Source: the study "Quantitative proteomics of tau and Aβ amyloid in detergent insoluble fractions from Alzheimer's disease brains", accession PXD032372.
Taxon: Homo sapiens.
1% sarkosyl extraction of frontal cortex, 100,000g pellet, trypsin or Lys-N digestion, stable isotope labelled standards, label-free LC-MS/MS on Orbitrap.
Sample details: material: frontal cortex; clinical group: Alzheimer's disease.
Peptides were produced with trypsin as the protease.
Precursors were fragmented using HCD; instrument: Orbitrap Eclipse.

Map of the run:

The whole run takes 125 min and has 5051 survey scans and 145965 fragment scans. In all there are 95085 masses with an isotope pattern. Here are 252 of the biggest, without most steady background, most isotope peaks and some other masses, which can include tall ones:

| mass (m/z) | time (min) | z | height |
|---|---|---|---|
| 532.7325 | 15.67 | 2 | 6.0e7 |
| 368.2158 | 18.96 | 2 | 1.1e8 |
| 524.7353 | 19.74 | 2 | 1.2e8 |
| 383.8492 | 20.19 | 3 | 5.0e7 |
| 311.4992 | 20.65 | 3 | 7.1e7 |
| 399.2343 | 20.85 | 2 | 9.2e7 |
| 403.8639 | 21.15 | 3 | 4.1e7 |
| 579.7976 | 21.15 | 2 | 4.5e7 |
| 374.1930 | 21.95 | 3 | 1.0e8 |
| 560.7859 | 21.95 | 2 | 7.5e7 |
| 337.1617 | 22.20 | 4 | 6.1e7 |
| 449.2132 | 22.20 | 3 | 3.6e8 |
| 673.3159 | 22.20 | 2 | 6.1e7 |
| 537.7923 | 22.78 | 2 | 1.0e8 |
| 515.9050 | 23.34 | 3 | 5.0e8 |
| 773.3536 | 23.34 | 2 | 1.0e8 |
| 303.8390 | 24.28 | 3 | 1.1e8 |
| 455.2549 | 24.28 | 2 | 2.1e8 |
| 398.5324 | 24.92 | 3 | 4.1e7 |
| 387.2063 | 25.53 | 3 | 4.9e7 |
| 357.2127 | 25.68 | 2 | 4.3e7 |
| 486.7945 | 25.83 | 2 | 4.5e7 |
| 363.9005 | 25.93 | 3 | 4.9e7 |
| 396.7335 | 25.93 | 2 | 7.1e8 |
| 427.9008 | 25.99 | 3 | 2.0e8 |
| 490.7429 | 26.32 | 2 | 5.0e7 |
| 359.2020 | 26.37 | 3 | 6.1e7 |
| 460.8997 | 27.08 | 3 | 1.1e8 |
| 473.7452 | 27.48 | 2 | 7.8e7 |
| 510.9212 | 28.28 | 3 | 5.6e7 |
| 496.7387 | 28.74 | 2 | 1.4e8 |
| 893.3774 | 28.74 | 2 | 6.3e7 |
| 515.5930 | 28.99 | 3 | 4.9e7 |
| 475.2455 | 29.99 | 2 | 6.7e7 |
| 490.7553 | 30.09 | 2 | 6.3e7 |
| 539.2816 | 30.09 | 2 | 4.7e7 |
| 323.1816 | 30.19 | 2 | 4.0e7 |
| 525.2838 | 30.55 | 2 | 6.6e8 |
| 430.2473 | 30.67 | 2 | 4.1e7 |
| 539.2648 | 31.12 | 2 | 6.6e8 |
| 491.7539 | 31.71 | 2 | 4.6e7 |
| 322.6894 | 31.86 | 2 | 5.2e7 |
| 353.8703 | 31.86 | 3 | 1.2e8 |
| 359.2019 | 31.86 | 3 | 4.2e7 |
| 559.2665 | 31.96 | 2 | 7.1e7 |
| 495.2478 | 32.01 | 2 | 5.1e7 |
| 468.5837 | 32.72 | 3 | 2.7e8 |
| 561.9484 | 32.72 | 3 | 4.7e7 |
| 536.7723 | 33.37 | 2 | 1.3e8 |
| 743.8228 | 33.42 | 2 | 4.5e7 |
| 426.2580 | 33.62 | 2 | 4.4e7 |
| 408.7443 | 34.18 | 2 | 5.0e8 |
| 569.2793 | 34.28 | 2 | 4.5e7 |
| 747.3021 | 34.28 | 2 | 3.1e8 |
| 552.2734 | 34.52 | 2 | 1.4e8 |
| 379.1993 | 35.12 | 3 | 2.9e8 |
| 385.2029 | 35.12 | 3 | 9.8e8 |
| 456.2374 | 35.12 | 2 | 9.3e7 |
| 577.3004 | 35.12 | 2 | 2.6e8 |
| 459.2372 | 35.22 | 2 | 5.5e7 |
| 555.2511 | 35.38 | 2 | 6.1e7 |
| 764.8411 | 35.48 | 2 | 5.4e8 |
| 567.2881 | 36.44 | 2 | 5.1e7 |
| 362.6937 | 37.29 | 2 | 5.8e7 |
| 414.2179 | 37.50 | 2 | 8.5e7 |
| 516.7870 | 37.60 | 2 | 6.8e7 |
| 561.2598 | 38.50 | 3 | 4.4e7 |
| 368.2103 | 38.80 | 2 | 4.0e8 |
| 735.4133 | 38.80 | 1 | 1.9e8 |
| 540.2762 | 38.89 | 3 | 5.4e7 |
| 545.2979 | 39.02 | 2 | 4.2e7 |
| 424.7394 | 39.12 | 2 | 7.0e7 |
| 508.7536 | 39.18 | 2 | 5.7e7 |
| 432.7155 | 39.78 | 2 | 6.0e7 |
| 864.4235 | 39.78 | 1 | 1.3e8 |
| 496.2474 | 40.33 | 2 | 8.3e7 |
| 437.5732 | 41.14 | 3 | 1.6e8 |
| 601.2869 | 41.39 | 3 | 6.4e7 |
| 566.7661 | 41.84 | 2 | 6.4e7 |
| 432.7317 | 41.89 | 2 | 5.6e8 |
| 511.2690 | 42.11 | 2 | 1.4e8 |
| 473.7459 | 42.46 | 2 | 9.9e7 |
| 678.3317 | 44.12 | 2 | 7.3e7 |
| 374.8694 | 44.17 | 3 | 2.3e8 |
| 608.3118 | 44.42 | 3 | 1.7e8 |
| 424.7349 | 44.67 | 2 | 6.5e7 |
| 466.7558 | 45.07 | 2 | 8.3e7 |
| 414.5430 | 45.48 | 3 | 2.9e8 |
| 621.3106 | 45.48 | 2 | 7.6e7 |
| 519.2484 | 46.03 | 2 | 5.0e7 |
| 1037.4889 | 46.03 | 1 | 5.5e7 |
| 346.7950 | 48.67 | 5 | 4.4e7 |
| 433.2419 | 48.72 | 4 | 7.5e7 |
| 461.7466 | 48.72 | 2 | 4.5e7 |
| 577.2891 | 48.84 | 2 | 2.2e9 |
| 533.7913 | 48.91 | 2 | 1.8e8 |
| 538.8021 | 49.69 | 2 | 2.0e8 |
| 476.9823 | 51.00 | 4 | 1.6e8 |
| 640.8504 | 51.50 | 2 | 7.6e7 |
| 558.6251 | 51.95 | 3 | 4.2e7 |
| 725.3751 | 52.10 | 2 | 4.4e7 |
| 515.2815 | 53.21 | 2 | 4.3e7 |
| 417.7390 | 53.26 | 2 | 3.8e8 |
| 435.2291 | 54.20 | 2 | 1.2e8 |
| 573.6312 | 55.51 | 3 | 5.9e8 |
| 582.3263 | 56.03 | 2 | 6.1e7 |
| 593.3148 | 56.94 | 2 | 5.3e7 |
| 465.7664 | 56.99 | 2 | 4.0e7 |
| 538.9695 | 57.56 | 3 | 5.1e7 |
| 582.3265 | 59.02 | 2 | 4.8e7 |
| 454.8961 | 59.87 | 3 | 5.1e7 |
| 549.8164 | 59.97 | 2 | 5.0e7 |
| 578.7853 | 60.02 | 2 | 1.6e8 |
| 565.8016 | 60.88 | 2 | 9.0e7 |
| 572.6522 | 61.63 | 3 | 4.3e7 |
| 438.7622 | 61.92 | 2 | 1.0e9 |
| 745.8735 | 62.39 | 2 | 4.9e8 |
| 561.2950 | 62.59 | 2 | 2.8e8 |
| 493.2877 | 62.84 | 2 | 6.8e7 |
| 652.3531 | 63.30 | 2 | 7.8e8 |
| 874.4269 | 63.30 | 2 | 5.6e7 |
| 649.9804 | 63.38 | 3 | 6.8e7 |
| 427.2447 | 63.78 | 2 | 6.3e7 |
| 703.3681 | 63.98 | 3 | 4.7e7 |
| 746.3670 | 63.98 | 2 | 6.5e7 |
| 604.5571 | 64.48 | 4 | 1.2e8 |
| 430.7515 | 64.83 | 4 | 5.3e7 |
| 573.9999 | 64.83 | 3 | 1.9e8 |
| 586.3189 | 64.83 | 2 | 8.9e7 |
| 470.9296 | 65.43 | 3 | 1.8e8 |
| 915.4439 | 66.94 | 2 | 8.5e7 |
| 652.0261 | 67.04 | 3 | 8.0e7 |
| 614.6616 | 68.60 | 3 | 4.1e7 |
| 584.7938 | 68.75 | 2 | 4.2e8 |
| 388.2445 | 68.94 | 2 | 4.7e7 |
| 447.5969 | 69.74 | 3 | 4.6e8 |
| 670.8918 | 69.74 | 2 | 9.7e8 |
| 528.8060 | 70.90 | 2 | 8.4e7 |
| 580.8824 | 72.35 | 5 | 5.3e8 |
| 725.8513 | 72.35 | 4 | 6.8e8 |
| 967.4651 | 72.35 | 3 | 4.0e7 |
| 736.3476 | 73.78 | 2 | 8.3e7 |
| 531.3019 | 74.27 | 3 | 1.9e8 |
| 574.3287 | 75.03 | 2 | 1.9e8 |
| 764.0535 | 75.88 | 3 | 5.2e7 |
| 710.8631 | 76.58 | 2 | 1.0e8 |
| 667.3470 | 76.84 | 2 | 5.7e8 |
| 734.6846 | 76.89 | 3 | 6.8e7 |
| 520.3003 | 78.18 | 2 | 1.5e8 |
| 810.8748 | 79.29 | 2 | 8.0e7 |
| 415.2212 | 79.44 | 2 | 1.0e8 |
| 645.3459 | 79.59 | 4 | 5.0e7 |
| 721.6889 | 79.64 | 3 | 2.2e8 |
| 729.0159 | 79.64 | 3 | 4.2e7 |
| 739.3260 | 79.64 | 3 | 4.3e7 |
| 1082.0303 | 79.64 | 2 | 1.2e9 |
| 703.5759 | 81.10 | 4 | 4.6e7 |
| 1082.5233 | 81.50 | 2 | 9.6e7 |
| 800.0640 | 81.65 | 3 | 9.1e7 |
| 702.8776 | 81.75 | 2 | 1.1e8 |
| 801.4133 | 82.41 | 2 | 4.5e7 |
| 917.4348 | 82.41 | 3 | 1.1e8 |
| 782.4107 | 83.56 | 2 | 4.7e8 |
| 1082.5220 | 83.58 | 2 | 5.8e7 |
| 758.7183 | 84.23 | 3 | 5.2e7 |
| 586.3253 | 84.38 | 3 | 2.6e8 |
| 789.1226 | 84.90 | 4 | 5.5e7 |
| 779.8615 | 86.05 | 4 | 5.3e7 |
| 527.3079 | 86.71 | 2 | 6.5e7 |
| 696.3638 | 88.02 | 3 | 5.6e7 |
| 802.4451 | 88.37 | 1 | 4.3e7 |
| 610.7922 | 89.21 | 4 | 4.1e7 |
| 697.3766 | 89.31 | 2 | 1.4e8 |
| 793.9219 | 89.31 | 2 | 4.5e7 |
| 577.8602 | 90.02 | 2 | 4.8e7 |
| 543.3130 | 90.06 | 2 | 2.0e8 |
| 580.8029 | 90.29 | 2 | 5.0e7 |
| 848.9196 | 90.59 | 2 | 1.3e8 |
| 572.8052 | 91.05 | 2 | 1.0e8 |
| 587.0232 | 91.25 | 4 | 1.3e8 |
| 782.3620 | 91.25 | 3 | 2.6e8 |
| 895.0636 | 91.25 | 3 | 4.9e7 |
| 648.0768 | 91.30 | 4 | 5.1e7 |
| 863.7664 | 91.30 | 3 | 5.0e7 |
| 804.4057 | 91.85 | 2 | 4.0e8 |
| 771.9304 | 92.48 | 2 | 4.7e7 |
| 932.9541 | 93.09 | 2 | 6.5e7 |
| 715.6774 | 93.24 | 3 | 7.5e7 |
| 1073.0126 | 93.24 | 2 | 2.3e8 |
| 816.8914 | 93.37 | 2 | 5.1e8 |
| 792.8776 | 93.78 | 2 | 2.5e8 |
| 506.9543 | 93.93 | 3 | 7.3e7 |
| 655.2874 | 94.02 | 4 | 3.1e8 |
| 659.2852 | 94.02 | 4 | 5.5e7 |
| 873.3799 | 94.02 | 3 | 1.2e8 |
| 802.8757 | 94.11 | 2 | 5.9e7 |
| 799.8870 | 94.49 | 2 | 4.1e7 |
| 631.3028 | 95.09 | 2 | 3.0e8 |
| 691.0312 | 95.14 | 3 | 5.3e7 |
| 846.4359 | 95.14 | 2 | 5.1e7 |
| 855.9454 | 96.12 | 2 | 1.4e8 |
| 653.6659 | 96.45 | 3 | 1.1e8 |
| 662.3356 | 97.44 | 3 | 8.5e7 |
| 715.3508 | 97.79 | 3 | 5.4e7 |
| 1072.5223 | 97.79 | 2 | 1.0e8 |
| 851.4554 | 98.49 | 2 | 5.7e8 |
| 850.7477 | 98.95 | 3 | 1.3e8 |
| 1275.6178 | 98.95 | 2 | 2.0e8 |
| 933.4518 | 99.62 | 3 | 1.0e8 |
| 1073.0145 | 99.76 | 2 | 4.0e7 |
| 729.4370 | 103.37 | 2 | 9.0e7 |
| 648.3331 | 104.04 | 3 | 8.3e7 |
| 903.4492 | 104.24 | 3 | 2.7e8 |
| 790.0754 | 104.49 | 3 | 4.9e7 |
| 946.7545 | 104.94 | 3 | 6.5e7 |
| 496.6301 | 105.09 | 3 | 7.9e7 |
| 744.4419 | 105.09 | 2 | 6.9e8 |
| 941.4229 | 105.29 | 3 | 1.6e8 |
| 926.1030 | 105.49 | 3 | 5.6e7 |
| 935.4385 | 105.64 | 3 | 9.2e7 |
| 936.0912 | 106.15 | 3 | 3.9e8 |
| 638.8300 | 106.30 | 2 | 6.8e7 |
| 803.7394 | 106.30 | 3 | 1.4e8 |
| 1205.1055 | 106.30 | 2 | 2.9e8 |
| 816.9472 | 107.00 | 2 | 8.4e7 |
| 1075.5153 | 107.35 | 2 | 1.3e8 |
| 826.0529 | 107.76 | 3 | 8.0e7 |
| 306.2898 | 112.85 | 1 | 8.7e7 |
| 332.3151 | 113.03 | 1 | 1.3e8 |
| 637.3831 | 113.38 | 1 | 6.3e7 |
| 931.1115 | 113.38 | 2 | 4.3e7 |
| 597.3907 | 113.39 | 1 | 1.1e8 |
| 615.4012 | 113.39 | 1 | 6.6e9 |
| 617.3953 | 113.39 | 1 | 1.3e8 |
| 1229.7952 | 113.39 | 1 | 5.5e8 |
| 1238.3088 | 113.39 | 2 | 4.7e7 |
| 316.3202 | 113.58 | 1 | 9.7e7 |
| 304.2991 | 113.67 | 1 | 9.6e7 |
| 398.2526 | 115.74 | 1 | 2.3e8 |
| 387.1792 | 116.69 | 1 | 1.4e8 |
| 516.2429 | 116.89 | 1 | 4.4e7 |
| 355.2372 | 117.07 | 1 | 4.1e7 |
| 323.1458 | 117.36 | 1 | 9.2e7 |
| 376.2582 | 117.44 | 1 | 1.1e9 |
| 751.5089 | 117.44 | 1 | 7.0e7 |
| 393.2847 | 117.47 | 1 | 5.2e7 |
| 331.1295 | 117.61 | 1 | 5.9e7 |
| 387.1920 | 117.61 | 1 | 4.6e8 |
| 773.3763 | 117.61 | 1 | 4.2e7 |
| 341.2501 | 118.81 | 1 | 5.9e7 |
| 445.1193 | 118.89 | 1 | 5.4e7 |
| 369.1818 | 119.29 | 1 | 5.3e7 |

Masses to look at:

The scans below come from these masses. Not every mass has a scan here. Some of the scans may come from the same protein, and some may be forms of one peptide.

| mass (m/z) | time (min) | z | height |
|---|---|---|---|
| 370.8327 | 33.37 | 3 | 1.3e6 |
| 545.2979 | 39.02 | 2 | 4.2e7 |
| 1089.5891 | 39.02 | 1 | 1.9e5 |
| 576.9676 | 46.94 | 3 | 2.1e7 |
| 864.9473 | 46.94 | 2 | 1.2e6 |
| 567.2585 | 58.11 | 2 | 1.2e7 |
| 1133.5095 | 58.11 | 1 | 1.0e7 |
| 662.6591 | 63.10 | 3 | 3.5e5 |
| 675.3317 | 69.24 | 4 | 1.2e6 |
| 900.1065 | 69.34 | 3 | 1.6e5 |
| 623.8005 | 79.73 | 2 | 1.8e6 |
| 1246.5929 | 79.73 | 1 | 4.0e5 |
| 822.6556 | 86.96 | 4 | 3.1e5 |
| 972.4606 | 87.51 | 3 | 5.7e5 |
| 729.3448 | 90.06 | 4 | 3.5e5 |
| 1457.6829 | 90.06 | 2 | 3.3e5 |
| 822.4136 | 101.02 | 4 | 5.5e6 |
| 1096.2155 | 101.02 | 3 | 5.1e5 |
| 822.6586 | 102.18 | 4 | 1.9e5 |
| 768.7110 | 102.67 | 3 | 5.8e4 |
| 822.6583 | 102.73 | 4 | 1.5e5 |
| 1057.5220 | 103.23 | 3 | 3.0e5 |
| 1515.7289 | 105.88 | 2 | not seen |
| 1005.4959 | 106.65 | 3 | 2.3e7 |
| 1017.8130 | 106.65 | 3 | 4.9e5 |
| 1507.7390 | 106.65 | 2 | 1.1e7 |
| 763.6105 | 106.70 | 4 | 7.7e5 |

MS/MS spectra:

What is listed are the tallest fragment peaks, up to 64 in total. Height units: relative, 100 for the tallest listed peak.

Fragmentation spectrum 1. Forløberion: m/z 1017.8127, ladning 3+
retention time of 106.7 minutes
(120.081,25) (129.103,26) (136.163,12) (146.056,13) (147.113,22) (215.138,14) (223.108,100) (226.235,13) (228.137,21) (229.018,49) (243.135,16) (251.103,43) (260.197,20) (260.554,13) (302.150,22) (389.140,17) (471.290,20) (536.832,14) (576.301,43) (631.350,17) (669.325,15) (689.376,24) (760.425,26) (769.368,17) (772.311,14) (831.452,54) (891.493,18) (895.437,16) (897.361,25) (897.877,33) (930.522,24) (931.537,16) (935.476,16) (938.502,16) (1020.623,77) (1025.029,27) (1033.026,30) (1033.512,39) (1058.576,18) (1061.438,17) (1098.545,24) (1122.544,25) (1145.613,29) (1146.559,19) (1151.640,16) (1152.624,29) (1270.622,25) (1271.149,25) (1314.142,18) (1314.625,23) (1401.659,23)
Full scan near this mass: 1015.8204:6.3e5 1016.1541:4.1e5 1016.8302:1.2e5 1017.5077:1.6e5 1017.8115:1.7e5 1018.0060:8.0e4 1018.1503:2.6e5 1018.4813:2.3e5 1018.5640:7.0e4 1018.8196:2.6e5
Proposed peptides:
1. SYSSSSGSLMPSLENLDLSQVAAISNDLK plus a potassium ion in place of a proton (+37.956 Da), site not determined	90%
Protein: Neurofilament light polypeptide (NEFL, P07196)
Annotation: 129.10 [y(1)-18], 147.11 [y(1)], 223.11 [a(2)], 251.10 [b(2)], 260.20 [y(2)], 576.30 [y(5)], 689.38 [y(6)], 760.43 [y(7)], 831.45 [y(8)], 930.52 [y(9)], 1033.03 [y(19)^2], 1058.58 [y(10)], 1098.55 [y(20)^2], 1145.61 [y(11)], 1146.56 [y(21)-17^2], 1270.62 [y(24)^2], 1314.14 [y(25)^2]

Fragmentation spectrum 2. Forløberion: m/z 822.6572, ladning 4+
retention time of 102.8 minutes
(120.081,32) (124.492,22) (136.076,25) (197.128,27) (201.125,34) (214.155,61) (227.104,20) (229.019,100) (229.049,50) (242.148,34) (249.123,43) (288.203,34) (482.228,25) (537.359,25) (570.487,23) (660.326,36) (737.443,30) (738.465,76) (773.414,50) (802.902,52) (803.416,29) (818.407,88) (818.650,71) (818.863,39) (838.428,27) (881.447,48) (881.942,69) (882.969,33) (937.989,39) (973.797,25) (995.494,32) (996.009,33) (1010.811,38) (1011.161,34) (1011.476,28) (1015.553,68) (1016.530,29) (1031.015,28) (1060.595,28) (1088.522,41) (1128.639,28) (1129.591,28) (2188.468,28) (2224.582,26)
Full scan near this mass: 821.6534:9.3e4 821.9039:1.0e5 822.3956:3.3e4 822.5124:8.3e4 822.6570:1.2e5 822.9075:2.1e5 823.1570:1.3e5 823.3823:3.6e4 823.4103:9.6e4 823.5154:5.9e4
Proposed peptides:
1. QLQELEDKQN(deam)ADISAMQDTINKLENELR	80%
Protein: Neurofilament light polypeptide (NEFL, P07196), if the peptide is right
Annotation: 214.16 [a(2)], 242.15 [b(2)], 288.20 [y(2)], 482.23 [b(4)-17], 660.33 [y(5)], 773.41 [y(6)], 818.41 [precursor-17^4], 881.45 [y(15)^2], 881.94 [y(15)^2 13C], 937.99 [y(16)^2], 995.49 [y(17)^2], 1015.55 [y(8)], 1031.02 [y(18)^2], 1088.52 [y(19)^2], 1128.64 [y(9)]

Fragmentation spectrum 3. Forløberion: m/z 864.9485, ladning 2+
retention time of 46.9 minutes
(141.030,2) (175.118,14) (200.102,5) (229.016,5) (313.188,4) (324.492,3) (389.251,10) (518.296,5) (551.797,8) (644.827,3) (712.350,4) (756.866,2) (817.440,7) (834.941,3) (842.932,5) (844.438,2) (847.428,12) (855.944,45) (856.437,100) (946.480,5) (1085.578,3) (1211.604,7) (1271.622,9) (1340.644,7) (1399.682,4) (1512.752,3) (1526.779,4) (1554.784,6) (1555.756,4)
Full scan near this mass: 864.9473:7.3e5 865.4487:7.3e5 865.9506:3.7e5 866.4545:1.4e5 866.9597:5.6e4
Proposed peptides:
1. QALQGEREGLEETLR	99%
Protein: Neurofilament light polypeptide (NEFL, P07196)
Annotation: 175.12 [y(1)], 200.10 [b(2)], 313.19 [b(3)], 389.25 [y(3)], 518.30 [y(4)], 551.80 [y(9)^2], 644.83 [y(11)^2], 712.35 [b(13)-18^2], 817.44 [y(7)], 855.94 [precursor-18^2], 856.44 [precursor-17^2], 946.48 [y(8)], 1211.60 [b(11)], 1271.62 [y(11)-17], 1340.64 [b(12)], 1399.68 [y(12)-17], 1512.75 [y(13)-17], 1526.78 [a(14)], 1554.78 [b(14)]

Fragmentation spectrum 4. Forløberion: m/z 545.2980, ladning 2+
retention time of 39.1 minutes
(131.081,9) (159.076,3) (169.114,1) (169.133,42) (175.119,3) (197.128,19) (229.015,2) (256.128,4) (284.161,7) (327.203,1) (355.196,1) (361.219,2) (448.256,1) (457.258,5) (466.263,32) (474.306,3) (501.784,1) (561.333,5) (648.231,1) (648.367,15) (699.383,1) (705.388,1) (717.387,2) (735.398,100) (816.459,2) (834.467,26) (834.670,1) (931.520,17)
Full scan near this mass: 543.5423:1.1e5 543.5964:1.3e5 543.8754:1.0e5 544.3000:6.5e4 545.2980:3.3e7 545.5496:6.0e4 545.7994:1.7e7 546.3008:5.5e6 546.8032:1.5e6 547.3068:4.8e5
Proposed peptides:
1. SAPVSSSLSVR	99%
Protein: Neurofilament light polypeptide (NEFL, P07196)
Annotation: 131.08 [a(2)], 159.08 [b(2)], 169.13 [internal PV-28], 175.12 [y(1)], 197.13 [internal PV], 256.13 [b(3)], 284.16 [internal PVS], 327.20 [a(4)], 355.20 [b(4)], 361.22 [y(3)], 457.26 [y(9)-18^2], 466.26 [y(9)^2], 474.31 [y(4)], 501.78 [y(10)^2], 561.33 [y(5)], 648.37 [y(6)], 717.39 [y(7)-18], 735.40 [y(7)], 816.46 [y(8)-18], 834.47 [y(8)], 931.52 [y(9)]

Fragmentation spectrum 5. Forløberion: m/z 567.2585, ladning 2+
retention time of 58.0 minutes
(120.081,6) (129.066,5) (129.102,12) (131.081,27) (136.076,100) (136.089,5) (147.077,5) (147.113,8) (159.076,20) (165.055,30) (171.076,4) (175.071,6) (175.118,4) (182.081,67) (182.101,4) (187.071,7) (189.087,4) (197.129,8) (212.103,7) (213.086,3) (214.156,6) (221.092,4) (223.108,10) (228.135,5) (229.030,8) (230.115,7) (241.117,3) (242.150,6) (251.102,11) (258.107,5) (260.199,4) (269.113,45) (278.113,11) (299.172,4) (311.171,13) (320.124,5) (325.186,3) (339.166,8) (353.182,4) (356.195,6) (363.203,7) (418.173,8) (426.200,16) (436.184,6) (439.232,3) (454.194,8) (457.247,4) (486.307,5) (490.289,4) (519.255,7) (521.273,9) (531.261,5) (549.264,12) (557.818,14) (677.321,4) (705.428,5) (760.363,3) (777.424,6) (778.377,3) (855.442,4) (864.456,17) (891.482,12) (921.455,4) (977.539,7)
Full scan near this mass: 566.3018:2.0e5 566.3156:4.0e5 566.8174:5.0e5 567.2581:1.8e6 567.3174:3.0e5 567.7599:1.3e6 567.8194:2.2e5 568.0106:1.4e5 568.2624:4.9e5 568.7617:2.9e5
Proposed peptides:
1. SAYGGLQTSSY	99%
Protein: Neurofilament light polypeptide (NEFL, P07196)
Annotation: 131.08 [a(2)], 136.08 [imm Y], 147.08 [internal SS-28], 159.08 [b(2)], 171.08 [internal TS-18], 175.07 [internal SS], 182.08 [y(1)], 189.09 [internal TS], 212.10 [internal QT-18], 214.16 [internal LQ-28], 221.09 [internal YG], 228.14 [internal GGL], 230.12 [internal QT], 242.15 [internal LQ], 251.10 [y(2)-18], 269.11 [y(2)], 278.11 [internal YGG], 299.17 [internal GLQ], 356.20 [internal GGLQ], 418.17 [b(5)-18], 436.18 [b(5)], 521.27 [a(6)], 531.26 [b(6)-18], 549.26 [b(6)], 677.32 [b(7)], 760.36 [b(8)-18], 778.38 [b(8)]

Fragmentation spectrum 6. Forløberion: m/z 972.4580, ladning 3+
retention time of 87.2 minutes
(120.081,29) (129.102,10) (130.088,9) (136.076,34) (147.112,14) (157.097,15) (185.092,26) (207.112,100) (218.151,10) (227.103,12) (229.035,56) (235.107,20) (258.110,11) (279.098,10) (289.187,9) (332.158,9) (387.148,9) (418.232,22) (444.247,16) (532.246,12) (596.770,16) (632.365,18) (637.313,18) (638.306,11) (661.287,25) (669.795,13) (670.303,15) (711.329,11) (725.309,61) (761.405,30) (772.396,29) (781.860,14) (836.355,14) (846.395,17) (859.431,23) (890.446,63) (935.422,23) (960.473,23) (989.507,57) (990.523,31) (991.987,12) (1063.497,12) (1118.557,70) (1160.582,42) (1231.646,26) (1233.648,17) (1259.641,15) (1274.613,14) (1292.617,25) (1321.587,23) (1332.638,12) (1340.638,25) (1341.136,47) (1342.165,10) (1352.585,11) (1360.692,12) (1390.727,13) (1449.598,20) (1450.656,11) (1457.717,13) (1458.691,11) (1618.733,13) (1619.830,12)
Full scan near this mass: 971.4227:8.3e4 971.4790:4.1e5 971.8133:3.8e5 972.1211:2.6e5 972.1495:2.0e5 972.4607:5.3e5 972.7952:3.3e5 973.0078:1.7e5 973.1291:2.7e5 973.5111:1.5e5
Proposed peptides:
1. SFPSYYTSHVQEEQ(deam)IEVEETIEAAK	60%
2. SFPSYYTSHVQEEQIEVEETIEAAK picked at isotope +1	20%
3. SFPSYYTSHVQ(deam)EEQIEVEETIEAAK	15%
Protein: Neurofilament light polypeptide (NEFL, P07196)
Annotation under the best match: 120.08 [imm F], 129.10 [y(1)-18], 130.09 [y(1)-17], 136.08 [imm Y], 147.11 [y(1)], 157.10 [internal PS-28], 185.09 [internal PS], 207.11 [a(2)], 218.15 [y(2)], 235.11 [b(2)], 258.11 [internal QE], 289.19 [y(3)], 332.16 [b(3)], 418.23 [y(4)], 632.37 [y(6)], 761.41 [y(7)], 890.45 [y(8)], 989.51 [y(9)], 991.99 [y(17)^2], 1118.56 [y(10)], 1231.65 [y(11)], 1292.62 [y(22)^2], 1332.64 [y(23)-17^2], 1341.14 [y(23)^2], 1360.69 [y(12)]

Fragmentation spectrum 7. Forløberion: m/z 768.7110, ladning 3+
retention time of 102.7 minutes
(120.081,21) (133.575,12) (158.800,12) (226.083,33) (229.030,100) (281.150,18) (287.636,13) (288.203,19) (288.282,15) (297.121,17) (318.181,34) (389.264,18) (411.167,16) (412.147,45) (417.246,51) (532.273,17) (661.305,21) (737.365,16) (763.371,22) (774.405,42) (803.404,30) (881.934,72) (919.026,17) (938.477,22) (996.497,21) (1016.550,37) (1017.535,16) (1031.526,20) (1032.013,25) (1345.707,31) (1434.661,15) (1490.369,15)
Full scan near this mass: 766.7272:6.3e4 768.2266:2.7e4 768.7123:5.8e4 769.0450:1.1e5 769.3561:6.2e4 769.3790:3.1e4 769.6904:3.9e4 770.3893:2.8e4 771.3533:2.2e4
Proposed peptides:
1. QNADISAMQDTINKLEN(deam)ELR	99%
Protein: Neurofilament light polypeptide (NEFL, P07196)
Annotation: 226.08 [b(2)-17], 288.20 [y(2)], 297.12 [b(3)-17], 411.17 [b(4)-18], 412.15 [b(4)-17], 417.25 [y(3)], 532.27 [y(4)], 661.31 [y(5)], 774.41 [y(6)], 881.93 [y(15)^2], 938.48 [y(16)^2], 1016.55 [y(8)], 1031.53 [y(18)^2], 1345.71 [y(11)]

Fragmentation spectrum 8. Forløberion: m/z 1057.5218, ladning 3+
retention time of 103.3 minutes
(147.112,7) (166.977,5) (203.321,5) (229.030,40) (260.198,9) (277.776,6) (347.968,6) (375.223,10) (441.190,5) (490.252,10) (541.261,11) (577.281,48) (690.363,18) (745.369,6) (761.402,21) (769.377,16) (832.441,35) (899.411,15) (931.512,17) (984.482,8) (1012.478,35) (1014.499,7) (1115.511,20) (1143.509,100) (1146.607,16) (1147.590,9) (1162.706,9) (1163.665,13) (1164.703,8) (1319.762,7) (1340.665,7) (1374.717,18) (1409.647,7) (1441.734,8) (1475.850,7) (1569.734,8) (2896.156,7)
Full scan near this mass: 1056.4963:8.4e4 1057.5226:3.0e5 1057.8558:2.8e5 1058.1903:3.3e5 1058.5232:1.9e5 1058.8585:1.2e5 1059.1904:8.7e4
Proposed peptides:
1. RSYSSSSGSLMPSLENLDLSQVAAISN(deam)DLK	90%
Protein: Neurofilament light polypeptide (NEFL, P07196)
Annotation: 147.11 [y(1)], 260.20 [y(2)], 375.22 [y(3)], 441.19 [b(9)-18^2], 490.25 [y(4)], 541.26 [internal PSLEN], 577.28 [y(5)], 690.36 [y(6)], 761.40 [y(7)], 832.44 [y(8)], 931.51 [y(9)], 984.48 [a(10)], 1012.48 [b(10)], 1115.51 [a(11)], 1143.51 [b(11)], 1146.61 [y(11)], 1374.72 [y(13)], 1569.73 [b(15)]

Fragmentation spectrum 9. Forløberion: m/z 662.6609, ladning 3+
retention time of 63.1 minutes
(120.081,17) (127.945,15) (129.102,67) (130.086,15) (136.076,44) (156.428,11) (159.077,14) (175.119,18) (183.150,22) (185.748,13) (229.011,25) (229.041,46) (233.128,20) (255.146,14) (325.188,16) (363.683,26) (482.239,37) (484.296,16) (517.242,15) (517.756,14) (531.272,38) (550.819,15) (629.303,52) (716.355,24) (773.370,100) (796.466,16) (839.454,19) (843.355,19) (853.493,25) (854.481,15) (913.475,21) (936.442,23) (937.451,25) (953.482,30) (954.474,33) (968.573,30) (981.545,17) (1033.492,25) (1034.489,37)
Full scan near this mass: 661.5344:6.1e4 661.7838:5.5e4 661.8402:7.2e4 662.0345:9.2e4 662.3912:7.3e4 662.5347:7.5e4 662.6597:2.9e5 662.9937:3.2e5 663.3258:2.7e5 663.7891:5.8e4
Proposed peptides:
1. GTSHVFPINPYGGQPC(cam)VR	99%
Protein: BCAS3 microtubule associated cell migration factor (BCAS3, Q9H6U6)
Annotation: 120.08 [imm F], 136.08 [imm Y], 159.08 [b(2)], 175.12 [y(1)], 325.19 [internal PIN], 363.68 [b(7)^2], 482.24 [b(5)], 517.24 [y(9)^2], 531.27 [y(4)], 629.30 [b(6)], 716.36 [y(6)], 773.37 [y(7)], 839.45 [b(8)], 936.44 [y(8)], 937.45 [y(8) 13C], 953.48 [b(9)], 1033.49 [y(9)]

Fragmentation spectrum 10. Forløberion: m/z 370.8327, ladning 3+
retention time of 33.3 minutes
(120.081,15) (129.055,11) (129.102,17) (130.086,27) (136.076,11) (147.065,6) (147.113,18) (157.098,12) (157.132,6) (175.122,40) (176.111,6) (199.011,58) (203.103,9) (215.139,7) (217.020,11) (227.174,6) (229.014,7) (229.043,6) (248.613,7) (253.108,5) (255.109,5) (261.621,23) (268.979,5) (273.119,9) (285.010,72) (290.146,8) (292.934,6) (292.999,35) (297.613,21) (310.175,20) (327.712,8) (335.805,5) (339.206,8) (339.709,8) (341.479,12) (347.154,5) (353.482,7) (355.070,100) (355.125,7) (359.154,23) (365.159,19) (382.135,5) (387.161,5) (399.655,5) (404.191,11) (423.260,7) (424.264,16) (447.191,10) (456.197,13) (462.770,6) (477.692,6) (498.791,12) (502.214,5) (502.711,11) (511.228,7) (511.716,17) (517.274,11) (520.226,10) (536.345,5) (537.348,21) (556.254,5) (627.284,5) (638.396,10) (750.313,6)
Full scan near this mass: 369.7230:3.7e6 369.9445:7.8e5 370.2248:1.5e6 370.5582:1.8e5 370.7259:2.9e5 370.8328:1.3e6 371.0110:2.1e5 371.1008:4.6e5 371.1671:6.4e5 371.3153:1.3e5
Proposed peptides:
1. AQLQDLNDR and a calcium ion in place of two protons (+37.947 Da), position not fixed by the fragments	90%
Protein: Neurofilament light polypeptide (NEFL, P07196)
Annotation: 175.12 [y(1)], 273.12 [y(2)-17], 290.15 [y(2)], 347.15 [y(8)^3], 365.16 [precursor-17^3], 387.16 [y(3)-17], 399.66 [y(6)^2], 404.19 [y(3)], 447.19 [y(7)-18^2], 456.20 [y(7)^2], 511.23 [y(8)-18^2], 511.72 [y(8)-17^2], 517.27 [y(4)], 520.23 [y(8)^2]

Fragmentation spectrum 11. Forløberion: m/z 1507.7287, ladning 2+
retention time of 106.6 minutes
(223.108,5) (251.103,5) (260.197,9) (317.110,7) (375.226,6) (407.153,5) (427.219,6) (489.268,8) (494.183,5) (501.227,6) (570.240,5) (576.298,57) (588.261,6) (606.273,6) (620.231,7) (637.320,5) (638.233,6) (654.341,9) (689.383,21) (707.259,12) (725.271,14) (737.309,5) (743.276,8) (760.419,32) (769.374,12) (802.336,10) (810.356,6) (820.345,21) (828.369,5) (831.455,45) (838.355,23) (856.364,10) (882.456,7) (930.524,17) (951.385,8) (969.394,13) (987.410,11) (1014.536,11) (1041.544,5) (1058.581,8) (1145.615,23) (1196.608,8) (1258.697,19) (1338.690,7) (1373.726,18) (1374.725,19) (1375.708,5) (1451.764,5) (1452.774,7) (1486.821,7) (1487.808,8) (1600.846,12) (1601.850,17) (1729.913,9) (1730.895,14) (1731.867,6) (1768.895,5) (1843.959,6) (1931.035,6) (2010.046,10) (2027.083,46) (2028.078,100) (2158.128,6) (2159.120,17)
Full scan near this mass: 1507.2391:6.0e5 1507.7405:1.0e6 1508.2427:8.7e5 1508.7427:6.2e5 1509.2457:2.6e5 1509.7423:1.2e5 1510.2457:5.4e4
Compared with scan 8, the neutral mass is about 156.10 Da lighter. Recurring here: scan 8's y(2) and y(3). Shifted by that mass: scan 8's b(10) to 856.36 (b(9) here), b(11) to 987.41 (b(10) here).
Proposed peptides:
1. SYSSSSGSLMPSLEN(deam)LDLSQVAAISNDLK	90%
Protein: Neurofilament light polypeptide (NEFL, P07196)
Annotation: 223.11 [a(2)], 251.10 [b(2)], 260.20 [y(2)], 317.11 [internal SND], 375.23 [y(3)], 407.15 [b(4)-18], 427.22 [internal PSLE], 489.27 [y(4)], 494.18 [b(5)-18], 576.30 [y(5)], 638.23 [b(7)-18], 689.38 [y(6)], 725.27 [b(8)-18], 743.28 [b(8)], 760.42 [y(7)], 828.37 [a(9)], 831.46 [y(8)], 838.36 [b(9)-18], 856.36 [b(9)], 930.52 [y(9)], 969.39 [b(10)-18], 987.41 [b(10)], 1014.54 [y(19)^2], 1041.54 [y(10)-17], 1058.58 [y(10)], 1145.62 [y(11)], 1258.70 [y(12)], 1373.73 [y(13)], 1374.73 [y(13) 13C], 1486.82 [y(14)], 1601.85 [y(15)], 1730.90 [y(16)], 1843.96 [y(17)], 1931.04 [y(18)], 2010.05 [y(19)-18], 2028.08 [y(19)], 2159.12 [y(20)]

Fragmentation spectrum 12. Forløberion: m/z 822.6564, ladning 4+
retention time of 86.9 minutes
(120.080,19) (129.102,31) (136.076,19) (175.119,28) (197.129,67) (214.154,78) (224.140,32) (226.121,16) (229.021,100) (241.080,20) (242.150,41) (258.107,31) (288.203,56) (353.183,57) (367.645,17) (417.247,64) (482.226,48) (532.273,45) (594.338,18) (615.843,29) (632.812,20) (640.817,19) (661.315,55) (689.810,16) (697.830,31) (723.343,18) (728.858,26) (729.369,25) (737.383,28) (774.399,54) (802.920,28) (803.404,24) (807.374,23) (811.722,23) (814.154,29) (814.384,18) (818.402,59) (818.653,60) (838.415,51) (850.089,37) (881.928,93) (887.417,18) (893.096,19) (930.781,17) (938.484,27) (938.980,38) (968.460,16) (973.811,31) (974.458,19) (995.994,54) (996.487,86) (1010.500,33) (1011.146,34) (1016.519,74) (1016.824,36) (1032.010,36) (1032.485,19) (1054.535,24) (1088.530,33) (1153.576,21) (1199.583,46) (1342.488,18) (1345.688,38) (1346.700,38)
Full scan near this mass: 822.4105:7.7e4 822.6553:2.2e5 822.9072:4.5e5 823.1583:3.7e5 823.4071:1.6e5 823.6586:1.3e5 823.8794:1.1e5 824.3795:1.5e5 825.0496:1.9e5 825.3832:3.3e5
Against scan 7, the neutral mass is about 983.49 Da heavier. Shared peaks include that scan's y(2), y(3), y(4), y(5), y(6), y(11), y(15)^2 and y(16)^2.
Proposed peptides:
1. QLQELEDKQNADISAMQDTINKLEN(deam)ELR	98%
Protein: Neurofilament light polypeptide (NEFL, P07196)
Annotation: 175.12 [y(1)], 214.15 [a(2)], 224.14 [b(2)-18], 242.15 [b(2)], 258.11 [internal QE], 288.20 [y(2)], 353.18 [b(3)-17], 417.25 [y(3)], 482.23 [b(4)-17], 532.27 [y(4)], 615.84 [y(10)^2], 640.82 [b(11)-17^2], 661.32 [y(5)], 697.83 [b(12)-18^2], 728.86 [y(12)-17^2], 737.38 [y(12)^2], 774.40 [y(6)], 818.40 [precursor-17^4], 818.65 [precursor-17^4 13C], 838.42 [y(14)^2], 881.93 [y(15)^2], 938.48 [y(16)^2], 938.98 [y(16)^2 13C], 995.99 [y(17)^2], 996.49 [y(17)^2 13C], 1016.52 [y(8)], 1088.53 [y(19)^2], 1345.69 [y(11)], 1346.70 [y(11) 13C]

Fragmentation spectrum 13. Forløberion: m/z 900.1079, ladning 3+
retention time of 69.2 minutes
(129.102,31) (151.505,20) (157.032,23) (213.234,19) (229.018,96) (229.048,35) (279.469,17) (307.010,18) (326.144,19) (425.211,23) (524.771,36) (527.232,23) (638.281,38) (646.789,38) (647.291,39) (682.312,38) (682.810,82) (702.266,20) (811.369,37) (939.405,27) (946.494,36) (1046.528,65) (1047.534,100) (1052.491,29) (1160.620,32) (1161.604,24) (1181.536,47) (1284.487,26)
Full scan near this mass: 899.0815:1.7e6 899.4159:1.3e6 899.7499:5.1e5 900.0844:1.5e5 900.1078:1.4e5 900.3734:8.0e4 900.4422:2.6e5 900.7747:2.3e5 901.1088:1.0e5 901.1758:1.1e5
Proposed peptides:
1. TSHVQEEQIEVEETIEAAKAEEAK	90%
Protein: Neurofilament light polypeptide (NEFL, P07196)
Annotation: 129.10 [y(1)-18], 326.14 [b(3)], 425.21 [b(4)], 682.31 [b(6)], 811.37 [b(7)], 939.41 [b(8)], 946.49 [y(9)], 1052.49 [b(9)], 1160.62 [y(11)], 1181.54 [b(10)]

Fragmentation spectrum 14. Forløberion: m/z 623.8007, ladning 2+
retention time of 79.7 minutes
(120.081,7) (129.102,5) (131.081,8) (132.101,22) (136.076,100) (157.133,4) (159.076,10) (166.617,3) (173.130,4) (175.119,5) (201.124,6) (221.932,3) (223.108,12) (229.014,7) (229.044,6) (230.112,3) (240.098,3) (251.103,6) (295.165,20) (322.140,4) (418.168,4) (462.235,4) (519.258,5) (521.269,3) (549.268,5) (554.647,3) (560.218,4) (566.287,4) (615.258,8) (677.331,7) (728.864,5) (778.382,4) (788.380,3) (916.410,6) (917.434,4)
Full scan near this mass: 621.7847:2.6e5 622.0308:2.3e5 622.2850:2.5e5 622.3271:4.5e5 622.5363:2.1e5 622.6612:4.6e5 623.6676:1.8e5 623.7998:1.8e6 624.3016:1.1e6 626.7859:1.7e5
Compared with scan 5, the neutral mass is about 113.08 Da heavier. Shared peaks include scan 5's b(2), b(6), b(7) and b(8). Moved by the same mass: that scan's y(1) to 295.17 (y(2) here).
Proposed peptides:
1. SAYGGLQTSSYL	99%
Protein: Neurofilament light polypeptide (NEFL, P07196)
Annotation: 131.08 [a(2)], 132.10 [y(1)], 136.08 [imm Y], 159.08 [b(2)], 223.11 [internal SY-28], 230.11 [internal QT], 251.10 [internal SY], 295.17 [y(2)], 322.14 [b(3)], 418.17 [b(5)-18], 521.27 [a(6)], 549.27 [b(6)], 677.33 [b(7)], 778.38 [b(8)]

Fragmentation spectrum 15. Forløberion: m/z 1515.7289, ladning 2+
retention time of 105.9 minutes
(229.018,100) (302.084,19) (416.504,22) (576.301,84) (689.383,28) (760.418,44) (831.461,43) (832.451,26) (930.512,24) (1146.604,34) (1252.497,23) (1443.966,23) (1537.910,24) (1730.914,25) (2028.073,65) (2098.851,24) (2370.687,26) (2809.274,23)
Compared with scan 11, the neutral mass is about 16.00 Da heavier. The peaks in common include that scan's y(5), y(6), y(7), y(8), y(9), y(16) and y(19).
Proposed peptides:
1. SYSSSSGSLM(ox)PSLENLDLSQ(deam)VAAISNDLK	75%
2. SYSSSSGSLM(ox)PSLEN(deam)LDLSQVAAISNDLK	10%
Protein: Neurofilament light polypeptide (NEFL, P07196)
Annotation under the best match: 576.30 [y(5)], 689.38 [y(6)], 760.42 [y(7)], 831.46 [y(8)], 930.51 [y(9)], 1146.60 [y(11)], 1730.91 [y(16)], 2028.07 [y(19)]

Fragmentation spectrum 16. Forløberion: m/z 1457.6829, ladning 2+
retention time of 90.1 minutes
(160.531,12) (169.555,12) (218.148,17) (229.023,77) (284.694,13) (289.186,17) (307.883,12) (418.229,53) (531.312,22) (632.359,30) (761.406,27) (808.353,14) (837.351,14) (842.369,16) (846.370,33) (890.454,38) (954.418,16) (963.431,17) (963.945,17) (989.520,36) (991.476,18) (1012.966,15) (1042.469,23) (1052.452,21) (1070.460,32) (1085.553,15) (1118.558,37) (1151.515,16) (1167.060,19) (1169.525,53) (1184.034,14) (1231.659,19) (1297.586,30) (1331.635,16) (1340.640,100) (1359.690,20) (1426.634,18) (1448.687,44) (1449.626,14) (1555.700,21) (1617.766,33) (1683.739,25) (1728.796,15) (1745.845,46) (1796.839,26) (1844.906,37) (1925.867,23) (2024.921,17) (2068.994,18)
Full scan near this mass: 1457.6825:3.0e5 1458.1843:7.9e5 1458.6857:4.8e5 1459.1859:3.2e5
Proposed peptides:
1. SFPSYYTSHVQEEQIEVEETIEAAK	99%
Protein: Neurofilament light polypeptide (NEFL, P07196)
Annotation: 218.15 [y(2)], 289.19 [y(3)], 418.23 [y(4)], 531.31 [y(5)], 632.36 [y(6)], 761.41 [y(7)], 842.37 [b(14)^2], 846.37 [b(7)], 890.45 [y(8)], 954.42 [b(16)-18^2], 963.43 [b(16)^2], 989.52 [y(9)], 991.48 [y(17)^2], 1012.97 [b(17)^2], 1042.47 [a(9)], 1052.45 [b(9)-18], 1070.46 [b(9)], 1118.56 [y(10)], 1151.52 [b(10)-18], 1167.06 [y(20)^2], 1169.53 [b(10)], 1184.03 [b(20)-17^2], 1231.66 [y(11)], 1297.59 [b(11)], 1331.64 [y(23)-18^2], 1340.64 [y(23)^2], 1359.69 [y(12)], 1426.63 [b(12)], 1448.69 [precursor-18^2], 1555.70 [b(13)], 1617.77 [y(14)], 1683.74 [b(14)], 1728.80 [y(15)-17], 1745.85 [y(15)], 1796.84 [b(15)], 1844.91 [y(16)], 1925.87 [b(16)], 2024.92 [b(17)], 2068.99 [y(18)]

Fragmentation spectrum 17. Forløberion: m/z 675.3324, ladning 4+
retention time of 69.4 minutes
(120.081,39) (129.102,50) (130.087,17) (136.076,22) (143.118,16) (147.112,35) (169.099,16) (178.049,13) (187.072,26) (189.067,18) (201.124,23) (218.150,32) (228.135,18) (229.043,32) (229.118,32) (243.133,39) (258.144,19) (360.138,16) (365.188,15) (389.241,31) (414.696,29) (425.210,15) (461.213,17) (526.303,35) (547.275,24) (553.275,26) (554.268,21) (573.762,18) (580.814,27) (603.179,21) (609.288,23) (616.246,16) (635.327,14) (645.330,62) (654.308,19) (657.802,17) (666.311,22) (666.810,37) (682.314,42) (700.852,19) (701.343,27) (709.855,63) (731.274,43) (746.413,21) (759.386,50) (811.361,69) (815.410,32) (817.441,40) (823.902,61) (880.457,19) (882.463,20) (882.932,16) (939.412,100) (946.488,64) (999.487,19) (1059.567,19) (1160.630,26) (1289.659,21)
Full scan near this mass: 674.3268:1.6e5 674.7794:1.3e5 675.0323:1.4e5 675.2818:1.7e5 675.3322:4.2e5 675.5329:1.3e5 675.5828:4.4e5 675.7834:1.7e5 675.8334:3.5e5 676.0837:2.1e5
The same neutral mass as scan 13, in a different charge state and at about the same time. Recurring here: that scan's b(4), b(6), b(7), b(8), y(9) and y(11).
Proposed peptides:
1. TSHVQEEQIEVEETIEAAKAEEAK	99%
Protein: Neurofilament light polypeptide (NEFL, P07196)
Annotation: 129.10 [y(1)-18], 130.09 [y(1)-17], 147.11 [y(1)], 201.12 [y(2)-17], 218.15 [y(2)], 228.14 [internal VQ], 229.12 [internal EV], 243.13 [internal IE], 360.14 [internal EET], 365.19 [y(7)-17^2], 425.21 [b(4)], 461.21 [b(8)-18^2], 547.28 [y(5)], 553.28 [b(5)], 580.81 [y(11)^2], 645.33 [y(12)^2], 682.31 [b(6)], 700.85 [y(13)-18^2], 701.34 [y(13)-17^2], 709.86 [y(13)^2], 746.41 [y(7)], 759.39 [y(14)^2], 811.36 [b(7)], 815.41 [y(15)-17^2], 817.44 [y(8)], 823.90 [y(15)^2], 880.46 [y(16)^2], 939.41 [b(8)], 946.49 [y(9)], 1059.57 [y(10)], 1160.63 [y(11)], 1289.66 [y(12)]

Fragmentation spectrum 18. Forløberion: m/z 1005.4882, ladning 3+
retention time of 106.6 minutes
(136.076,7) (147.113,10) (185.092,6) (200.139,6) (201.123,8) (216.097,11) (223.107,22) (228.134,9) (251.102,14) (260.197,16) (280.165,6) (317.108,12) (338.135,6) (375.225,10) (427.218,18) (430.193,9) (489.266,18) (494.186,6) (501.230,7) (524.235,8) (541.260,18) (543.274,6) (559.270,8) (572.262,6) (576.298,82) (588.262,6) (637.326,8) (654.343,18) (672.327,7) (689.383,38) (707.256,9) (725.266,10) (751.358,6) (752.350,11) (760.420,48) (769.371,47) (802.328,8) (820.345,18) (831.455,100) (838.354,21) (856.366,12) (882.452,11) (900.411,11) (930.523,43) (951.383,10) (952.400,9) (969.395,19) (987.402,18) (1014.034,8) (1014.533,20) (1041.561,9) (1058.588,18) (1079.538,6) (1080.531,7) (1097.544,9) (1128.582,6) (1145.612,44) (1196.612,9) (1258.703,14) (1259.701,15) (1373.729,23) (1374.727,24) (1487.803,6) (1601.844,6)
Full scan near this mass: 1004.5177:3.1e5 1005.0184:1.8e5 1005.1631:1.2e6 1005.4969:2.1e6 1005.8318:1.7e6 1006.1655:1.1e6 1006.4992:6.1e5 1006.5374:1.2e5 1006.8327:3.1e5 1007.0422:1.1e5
The same neutral mass as scan 11, at another charge and at about the same time. Shared peaks include that scan's y(8), y(9), y(10), y(11), y(12), y(13), y(15) and y(19)^2.
Proposed peptides:
1. SYSSSSGSLMPSLEN(deam)LDLSQVAAISNDLK	90%
Protein: Neurofilament light polypeptide (NEFL, P07196)
Annotation: 136.08 [imm Y], 147.11 [y(1)], 185.09 [internal PS], 200.14 [internal QV-28], 201.12 [internal SL], 216.10 [internal SQ], 223.11 [a(2)], 228.13 [internal QV], 251.10 [b(2)], 260.20 [y(2)], 317.11 [internal SND], 338.14 [b(3)], 375.23 [y(3)], 427.22 [internal PSLE], 430.19 [internal ISND], 489.27 [y(4)], 494.19 [b(5)-18], 559.27 [y(5)-17], 576.30 [y(5)], 689.38 [y(6)], 725.27 [b(8)-18], 760.42 [y(7)], 831.46 [y(8)], 838.35 [b(9)-18], 856.37 [b(9)], 930.52 [y(9)], 969.40 [b(10)-18], 987.40 [b(10)], 1014.53 [y(19)^2], 1041.56 [y(10)-17], 1058.59 [y(10)], 1128.58 [y(11)-17], 1145.61 [y(11)], 1258.70 [y(12)], 1259.70 [y(12) 13C], 1373.73 [y(13)], 1374.73 [y(13) 13C], 1601.84 [y(15)]

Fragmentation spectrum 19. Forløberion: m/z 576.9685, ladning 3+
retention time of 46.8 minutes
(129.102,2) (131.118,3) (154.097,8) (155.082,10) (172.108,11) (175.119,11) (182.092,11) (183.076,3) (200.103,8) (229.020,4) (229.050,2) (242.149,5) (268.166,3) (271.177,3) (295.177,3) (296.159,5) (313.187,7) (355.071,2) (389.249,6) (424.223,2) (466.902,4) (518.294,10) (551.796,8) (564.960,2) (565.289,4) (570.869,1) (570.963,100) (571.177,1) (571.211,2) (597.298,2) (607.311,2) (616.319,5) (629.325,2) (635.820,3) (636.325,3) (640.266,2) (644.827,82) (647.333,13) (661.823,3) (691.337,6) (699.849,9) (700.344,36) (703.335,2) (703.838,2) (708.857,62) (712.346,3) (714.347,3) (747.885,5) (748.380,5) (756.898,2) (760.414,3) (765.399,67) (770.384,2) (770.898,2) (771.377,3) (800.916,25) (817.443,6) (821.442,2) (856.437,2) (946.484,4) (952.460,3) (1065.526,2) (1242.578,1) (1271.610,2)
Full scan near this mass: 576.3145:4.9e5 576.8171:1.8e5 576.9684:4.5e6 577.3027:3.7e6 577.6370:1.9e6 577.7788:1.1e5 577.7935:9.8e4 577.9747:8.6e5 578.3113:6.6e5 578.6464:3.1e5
The same neutral mass as scan 3, at another charge and at about the same time. Recurring here: scan 3's b(3), y(1), y(3), y(4), y(7), y(8), y(9)^2 and y(11)^2.
Proposed peptides:
1. QALQGEREGLEETLR	99%
Protein: Neurofilament light polypeptide (NEFL, P07196)
Annotation: 172.11 [a(2)], 175.12 [y(1)], 182.09 [b(2)-18], 183.08 [b(2)-17], 200.10 [b(2)], 242.15 [internal LQ], 271.18 [y(2)-17], 295.18 [b(3)-18], 296.16 [b(3)-17], 313.19 [b(3)], 389.25 [y(3)], 424.22 [b(4)-17], 518.29 [y(4)], 551.80 [y(9)^2], 570.96 [precursor-18^3], 597.30 [b(11)-18^2], 607.31 [y(10)-18^2], 616.32 [y(10)^2], 629.33 [y(5)-18], 635.82 [y(11)-18^2], 636.33 [y(11)-18^2 13C], 644.83 [y(11)^2], 647.33 [y(5)], 661.82 [b(12)-18^2], 699.85 [y(12)-18^2], 700.34 [y(12)-17^2], 708.86 [y(12)^2], 712.35 [b(13)-18^2], 760.41 [y(6)], 765.40 [y(13)^2], 800.92 [y(14)^2], 817.44 [y(7)], 946.48 [y(8)], 1065.53 [b(10)-17], 1271.61 [y(11)-17]

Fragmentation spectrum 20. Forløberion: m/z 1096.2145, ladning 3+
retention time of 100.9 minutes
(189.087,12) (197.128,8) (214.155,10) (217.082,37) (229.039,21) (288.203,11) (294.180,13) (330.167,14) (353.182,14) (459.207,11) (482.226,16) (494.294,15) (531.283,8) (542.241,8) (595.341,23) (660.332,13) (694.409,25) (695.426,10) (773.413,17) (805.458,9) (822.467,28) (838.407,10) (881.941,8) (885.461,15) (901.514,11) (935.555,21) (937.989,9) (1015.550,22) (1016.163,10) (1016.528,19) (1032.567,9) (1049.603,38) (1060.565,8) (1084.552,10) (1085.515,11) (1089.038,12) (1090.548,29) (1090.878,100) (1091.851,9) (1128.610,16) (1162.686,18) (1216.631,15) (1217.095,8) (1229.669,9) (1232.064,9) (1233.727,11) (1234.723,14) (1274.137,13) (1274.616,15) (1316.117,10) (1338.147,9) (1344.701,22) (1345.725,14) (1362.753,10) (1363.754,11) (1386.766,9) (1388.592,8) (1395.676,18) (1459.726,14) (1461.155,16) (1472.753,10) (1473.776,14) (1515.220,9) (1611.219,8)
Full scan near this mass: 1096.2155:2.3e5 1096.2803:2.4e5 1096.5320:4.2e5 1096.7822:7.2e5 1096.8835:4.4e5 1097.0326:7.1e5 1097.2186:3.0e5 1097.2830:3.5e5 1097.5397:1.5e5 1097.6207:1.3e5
Against scan 12, this peptide measures about 0.97 Da lighter. Shared peaks include that scan's y(2). Moved by the same mass, divided by the ion's charge: that scan's y(5) to 660.33, y(6) to 773.41, y(8) to 1015.55, y(11) to 1344.70, y(16)^2 to 937.99.
Proposed peptides:
1. QLQELEDKQNADISAMQDTINKLENELR	90%
Protein: Neurofilament light polypeptide (NEFL, P07196)
Annotation: 214.16 [a(2)], 288.20 [y(2)], 353.18 [b(3)-17], 482.23 [b(4)-17], 531.28 [y(4)], 660.33 [y(5)], 773.41 [y(6)], 838.41 [b(7)-18], 901.51 [y(7)], 937.99 [y(16)^2], 1015.55 [y(8)], 1090.55 [precursor-17^3], 1090.88 [precursor-17^3 13C], 1229.67 [y(10)], 1338.15 [y(23)^2], 1344.70 [y(11)], 1472.75 [y(12)]
Further peaks fit a co-eluting peptide: SEIETQTEGSTEKENDEEKGPETVGSEVEALNLQVTSLFK (4+), giving 217.08 [b(2)], 294.18 [y(2)], 330.17 [b(3)], 459.21 [b(4)], 494.29 [y(4)], 595.34 [y(5)], 694.41 [y(6)], 822.47 [y(7)], 935.56 [y(8)], 1049.60 [y(9)], 1162.69 [y(10)], 1362.75 [y(12)]

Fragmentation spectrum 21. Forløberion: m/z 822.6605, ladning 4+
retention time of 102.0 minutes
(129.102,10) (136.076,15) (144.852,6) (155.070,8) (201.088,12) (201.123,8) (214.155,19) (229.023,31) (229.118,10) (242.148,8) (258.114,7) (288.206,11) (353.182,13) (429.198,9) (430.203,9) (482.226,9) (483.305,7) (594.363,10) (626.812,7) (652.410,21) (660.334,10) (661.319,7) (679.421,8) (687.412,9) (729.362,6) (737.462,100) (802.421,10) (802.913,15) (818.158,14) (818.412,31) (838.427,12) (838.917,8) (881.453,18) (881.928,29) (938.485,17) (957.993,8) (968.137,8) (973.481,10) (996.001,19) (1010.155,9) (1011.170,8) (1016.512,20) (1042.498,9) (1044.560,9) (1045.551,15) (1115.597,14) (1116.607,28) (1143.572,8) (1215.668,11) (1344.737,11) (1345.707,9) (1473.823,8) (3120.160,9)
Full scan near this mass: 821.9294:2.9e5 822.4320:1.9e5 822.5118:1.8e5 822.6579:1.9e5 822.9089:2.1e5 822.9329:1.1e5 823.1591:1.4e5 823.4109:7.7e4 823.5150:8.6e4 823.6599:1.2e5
Same precursor as scan 12, but 15 min later. Recurring here: scan 12's b(2), y(2), y(5), y(11), y(14)^2, y(16)^2 and y(17)^2.
Proposed peptides:
1. QLQELEDKQNADISAMQDTINKLEN(deam)ELR	50%
2. QLQELEDKQNADISAMQDTIN(deam)KLENELR	35%
Protein: Neurofilament light polypeptide (NEFL, P07196)
Annotation under the best match: 214.16 [a(2)], 242.15 [b(2)], 288.21 [y(2)], 353.18 [b(3)-17], 482.23 [b(4)-17], 661.32 [y(5)], 802.91 [y(13)^2], 818.16 [precursor-18^4], 818.41 [precursor-17^4], 838.43 [y(14)^2], 938.49 [y(16)^2], 973.48 [y(25)^3], 996.00 [y(17)^2], 1143.57 [y(20)-18^2], 1345.71 [y(11)]

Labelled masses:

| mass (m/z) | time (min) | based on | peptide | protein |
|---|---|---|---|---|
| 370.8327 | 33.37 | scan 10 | AQLQDLNDR with a calcium ion in place of two protons (+37.947 Da) (unlocalised) | NEFL |
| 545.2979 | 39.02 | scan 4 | SAPVSSSLSVR | NEFL |
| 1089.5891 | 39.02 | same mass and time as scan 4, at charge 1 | SAPVSSSLSVR | NEFL |
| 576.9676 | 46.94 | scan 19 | QALQGEREGLEETLR | NEFL |
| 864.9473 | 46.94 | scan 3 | QALQGEREGLEETLR | NEFL |
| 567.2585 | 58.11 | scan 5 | SAYGGLQTSSY | NEFL |
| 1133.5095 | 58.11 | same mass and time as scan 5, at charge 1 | SAYGGLQTSSY | NEFL |
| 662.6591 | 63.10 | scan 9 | GTSHVFPINPYGGQPC(cam)VR | BCAS3 |
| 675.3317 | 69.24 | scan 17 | TSHVQEEQIEVEETIEAAKAEEAK | NEFL |
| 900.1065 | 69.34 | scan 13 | TSHVQEEQIEVEETIEAAKAEEAK | NEFL |
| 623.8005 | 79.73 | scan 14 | SAYGGLQTSSYL | NEFL |
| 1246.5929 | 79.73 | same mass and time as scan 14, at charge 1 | SAYGGLQTSSYL | NEFL |
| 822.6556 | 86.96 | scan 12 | QLQELEDKQNADISAMQDTINKLEN(deam)ELR | NEFL |
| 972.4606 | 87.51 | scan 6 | SFPSYYTSHVQEEQ(deam)IEVEETIEAAK (modification uncertain) | NEFL |
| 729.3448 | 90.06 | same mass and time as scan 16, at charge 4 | SFPSYYTSHVQEEQIEVEETIEAAK | NEFL |
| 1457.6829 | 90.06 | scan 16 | SFPSYYTSHVQEEQIEVEETIEAAK | NEFL |
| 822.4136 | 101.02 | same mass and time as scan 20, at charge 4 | QLQELEDKQNADISAMQDTINKLENELR | NEFL |
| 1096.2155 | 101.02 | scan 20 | QLQELEDKQNADISAMQDTINKLENELR | NEFL |
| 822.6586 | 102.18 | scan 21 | QLQELEDKQNADISAMQDTINKLEN(deam)ELR (site uncertain) | NEFL |
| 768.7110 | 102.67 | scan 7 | QNADISAMQDTINKLEN(deam)ELR | NEFL |
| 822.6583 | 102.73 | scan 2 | QLQELEDKQN(deam)ADISAMQDTINKLENELR (uncertain) | NEFL, if the peptide is right |
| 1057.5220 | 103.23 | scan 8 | RSYSSSSGSLMPSLENLDLSQVAAISN(deam)DLK | NEFL |
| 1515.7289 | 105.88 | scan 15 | SYSSSSGSLM(ox)PSLENLDLSQ(deam)VAAISNDLK (site uncertain) | NEFL |
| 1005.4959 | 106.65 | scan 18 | SYSSSSGSLMPSLEN(deam)LDLSQVAAISNDLK | NEFL |
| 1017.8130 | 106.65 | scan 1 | SYSSSSGSLMPSLENLDLSQVAAISNDLK with a potassium ion in place of a proton (+37.956 Da); the site is not settled | NEFL |
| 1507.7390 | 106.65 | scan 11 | SYSSSSGSLMPSLEN(deam)LDLSQVAAISNDLK | NEFL |
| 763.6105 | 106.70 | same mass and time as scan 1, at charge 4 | SYSSSSGSLMPSLENLDLSQVAAISNDLK plus a potassium ion in place of a proton (+37.956 Da), site not determined | NEFL |

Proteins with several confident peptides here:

- Scans 1, 3, 4, 5, 6, 7, 8, 10, 11, 12, 13, 14, 15, 16, 17, 18, 19, 20 and 21: 11 peptides of Neurofilament light polypeptide (NEFL, P07196). These scans cover residues 44-84, 92-100, 158-172, 332-359, 422-433 and 438-467 of its 543 residues. Scan 2 may belong here too.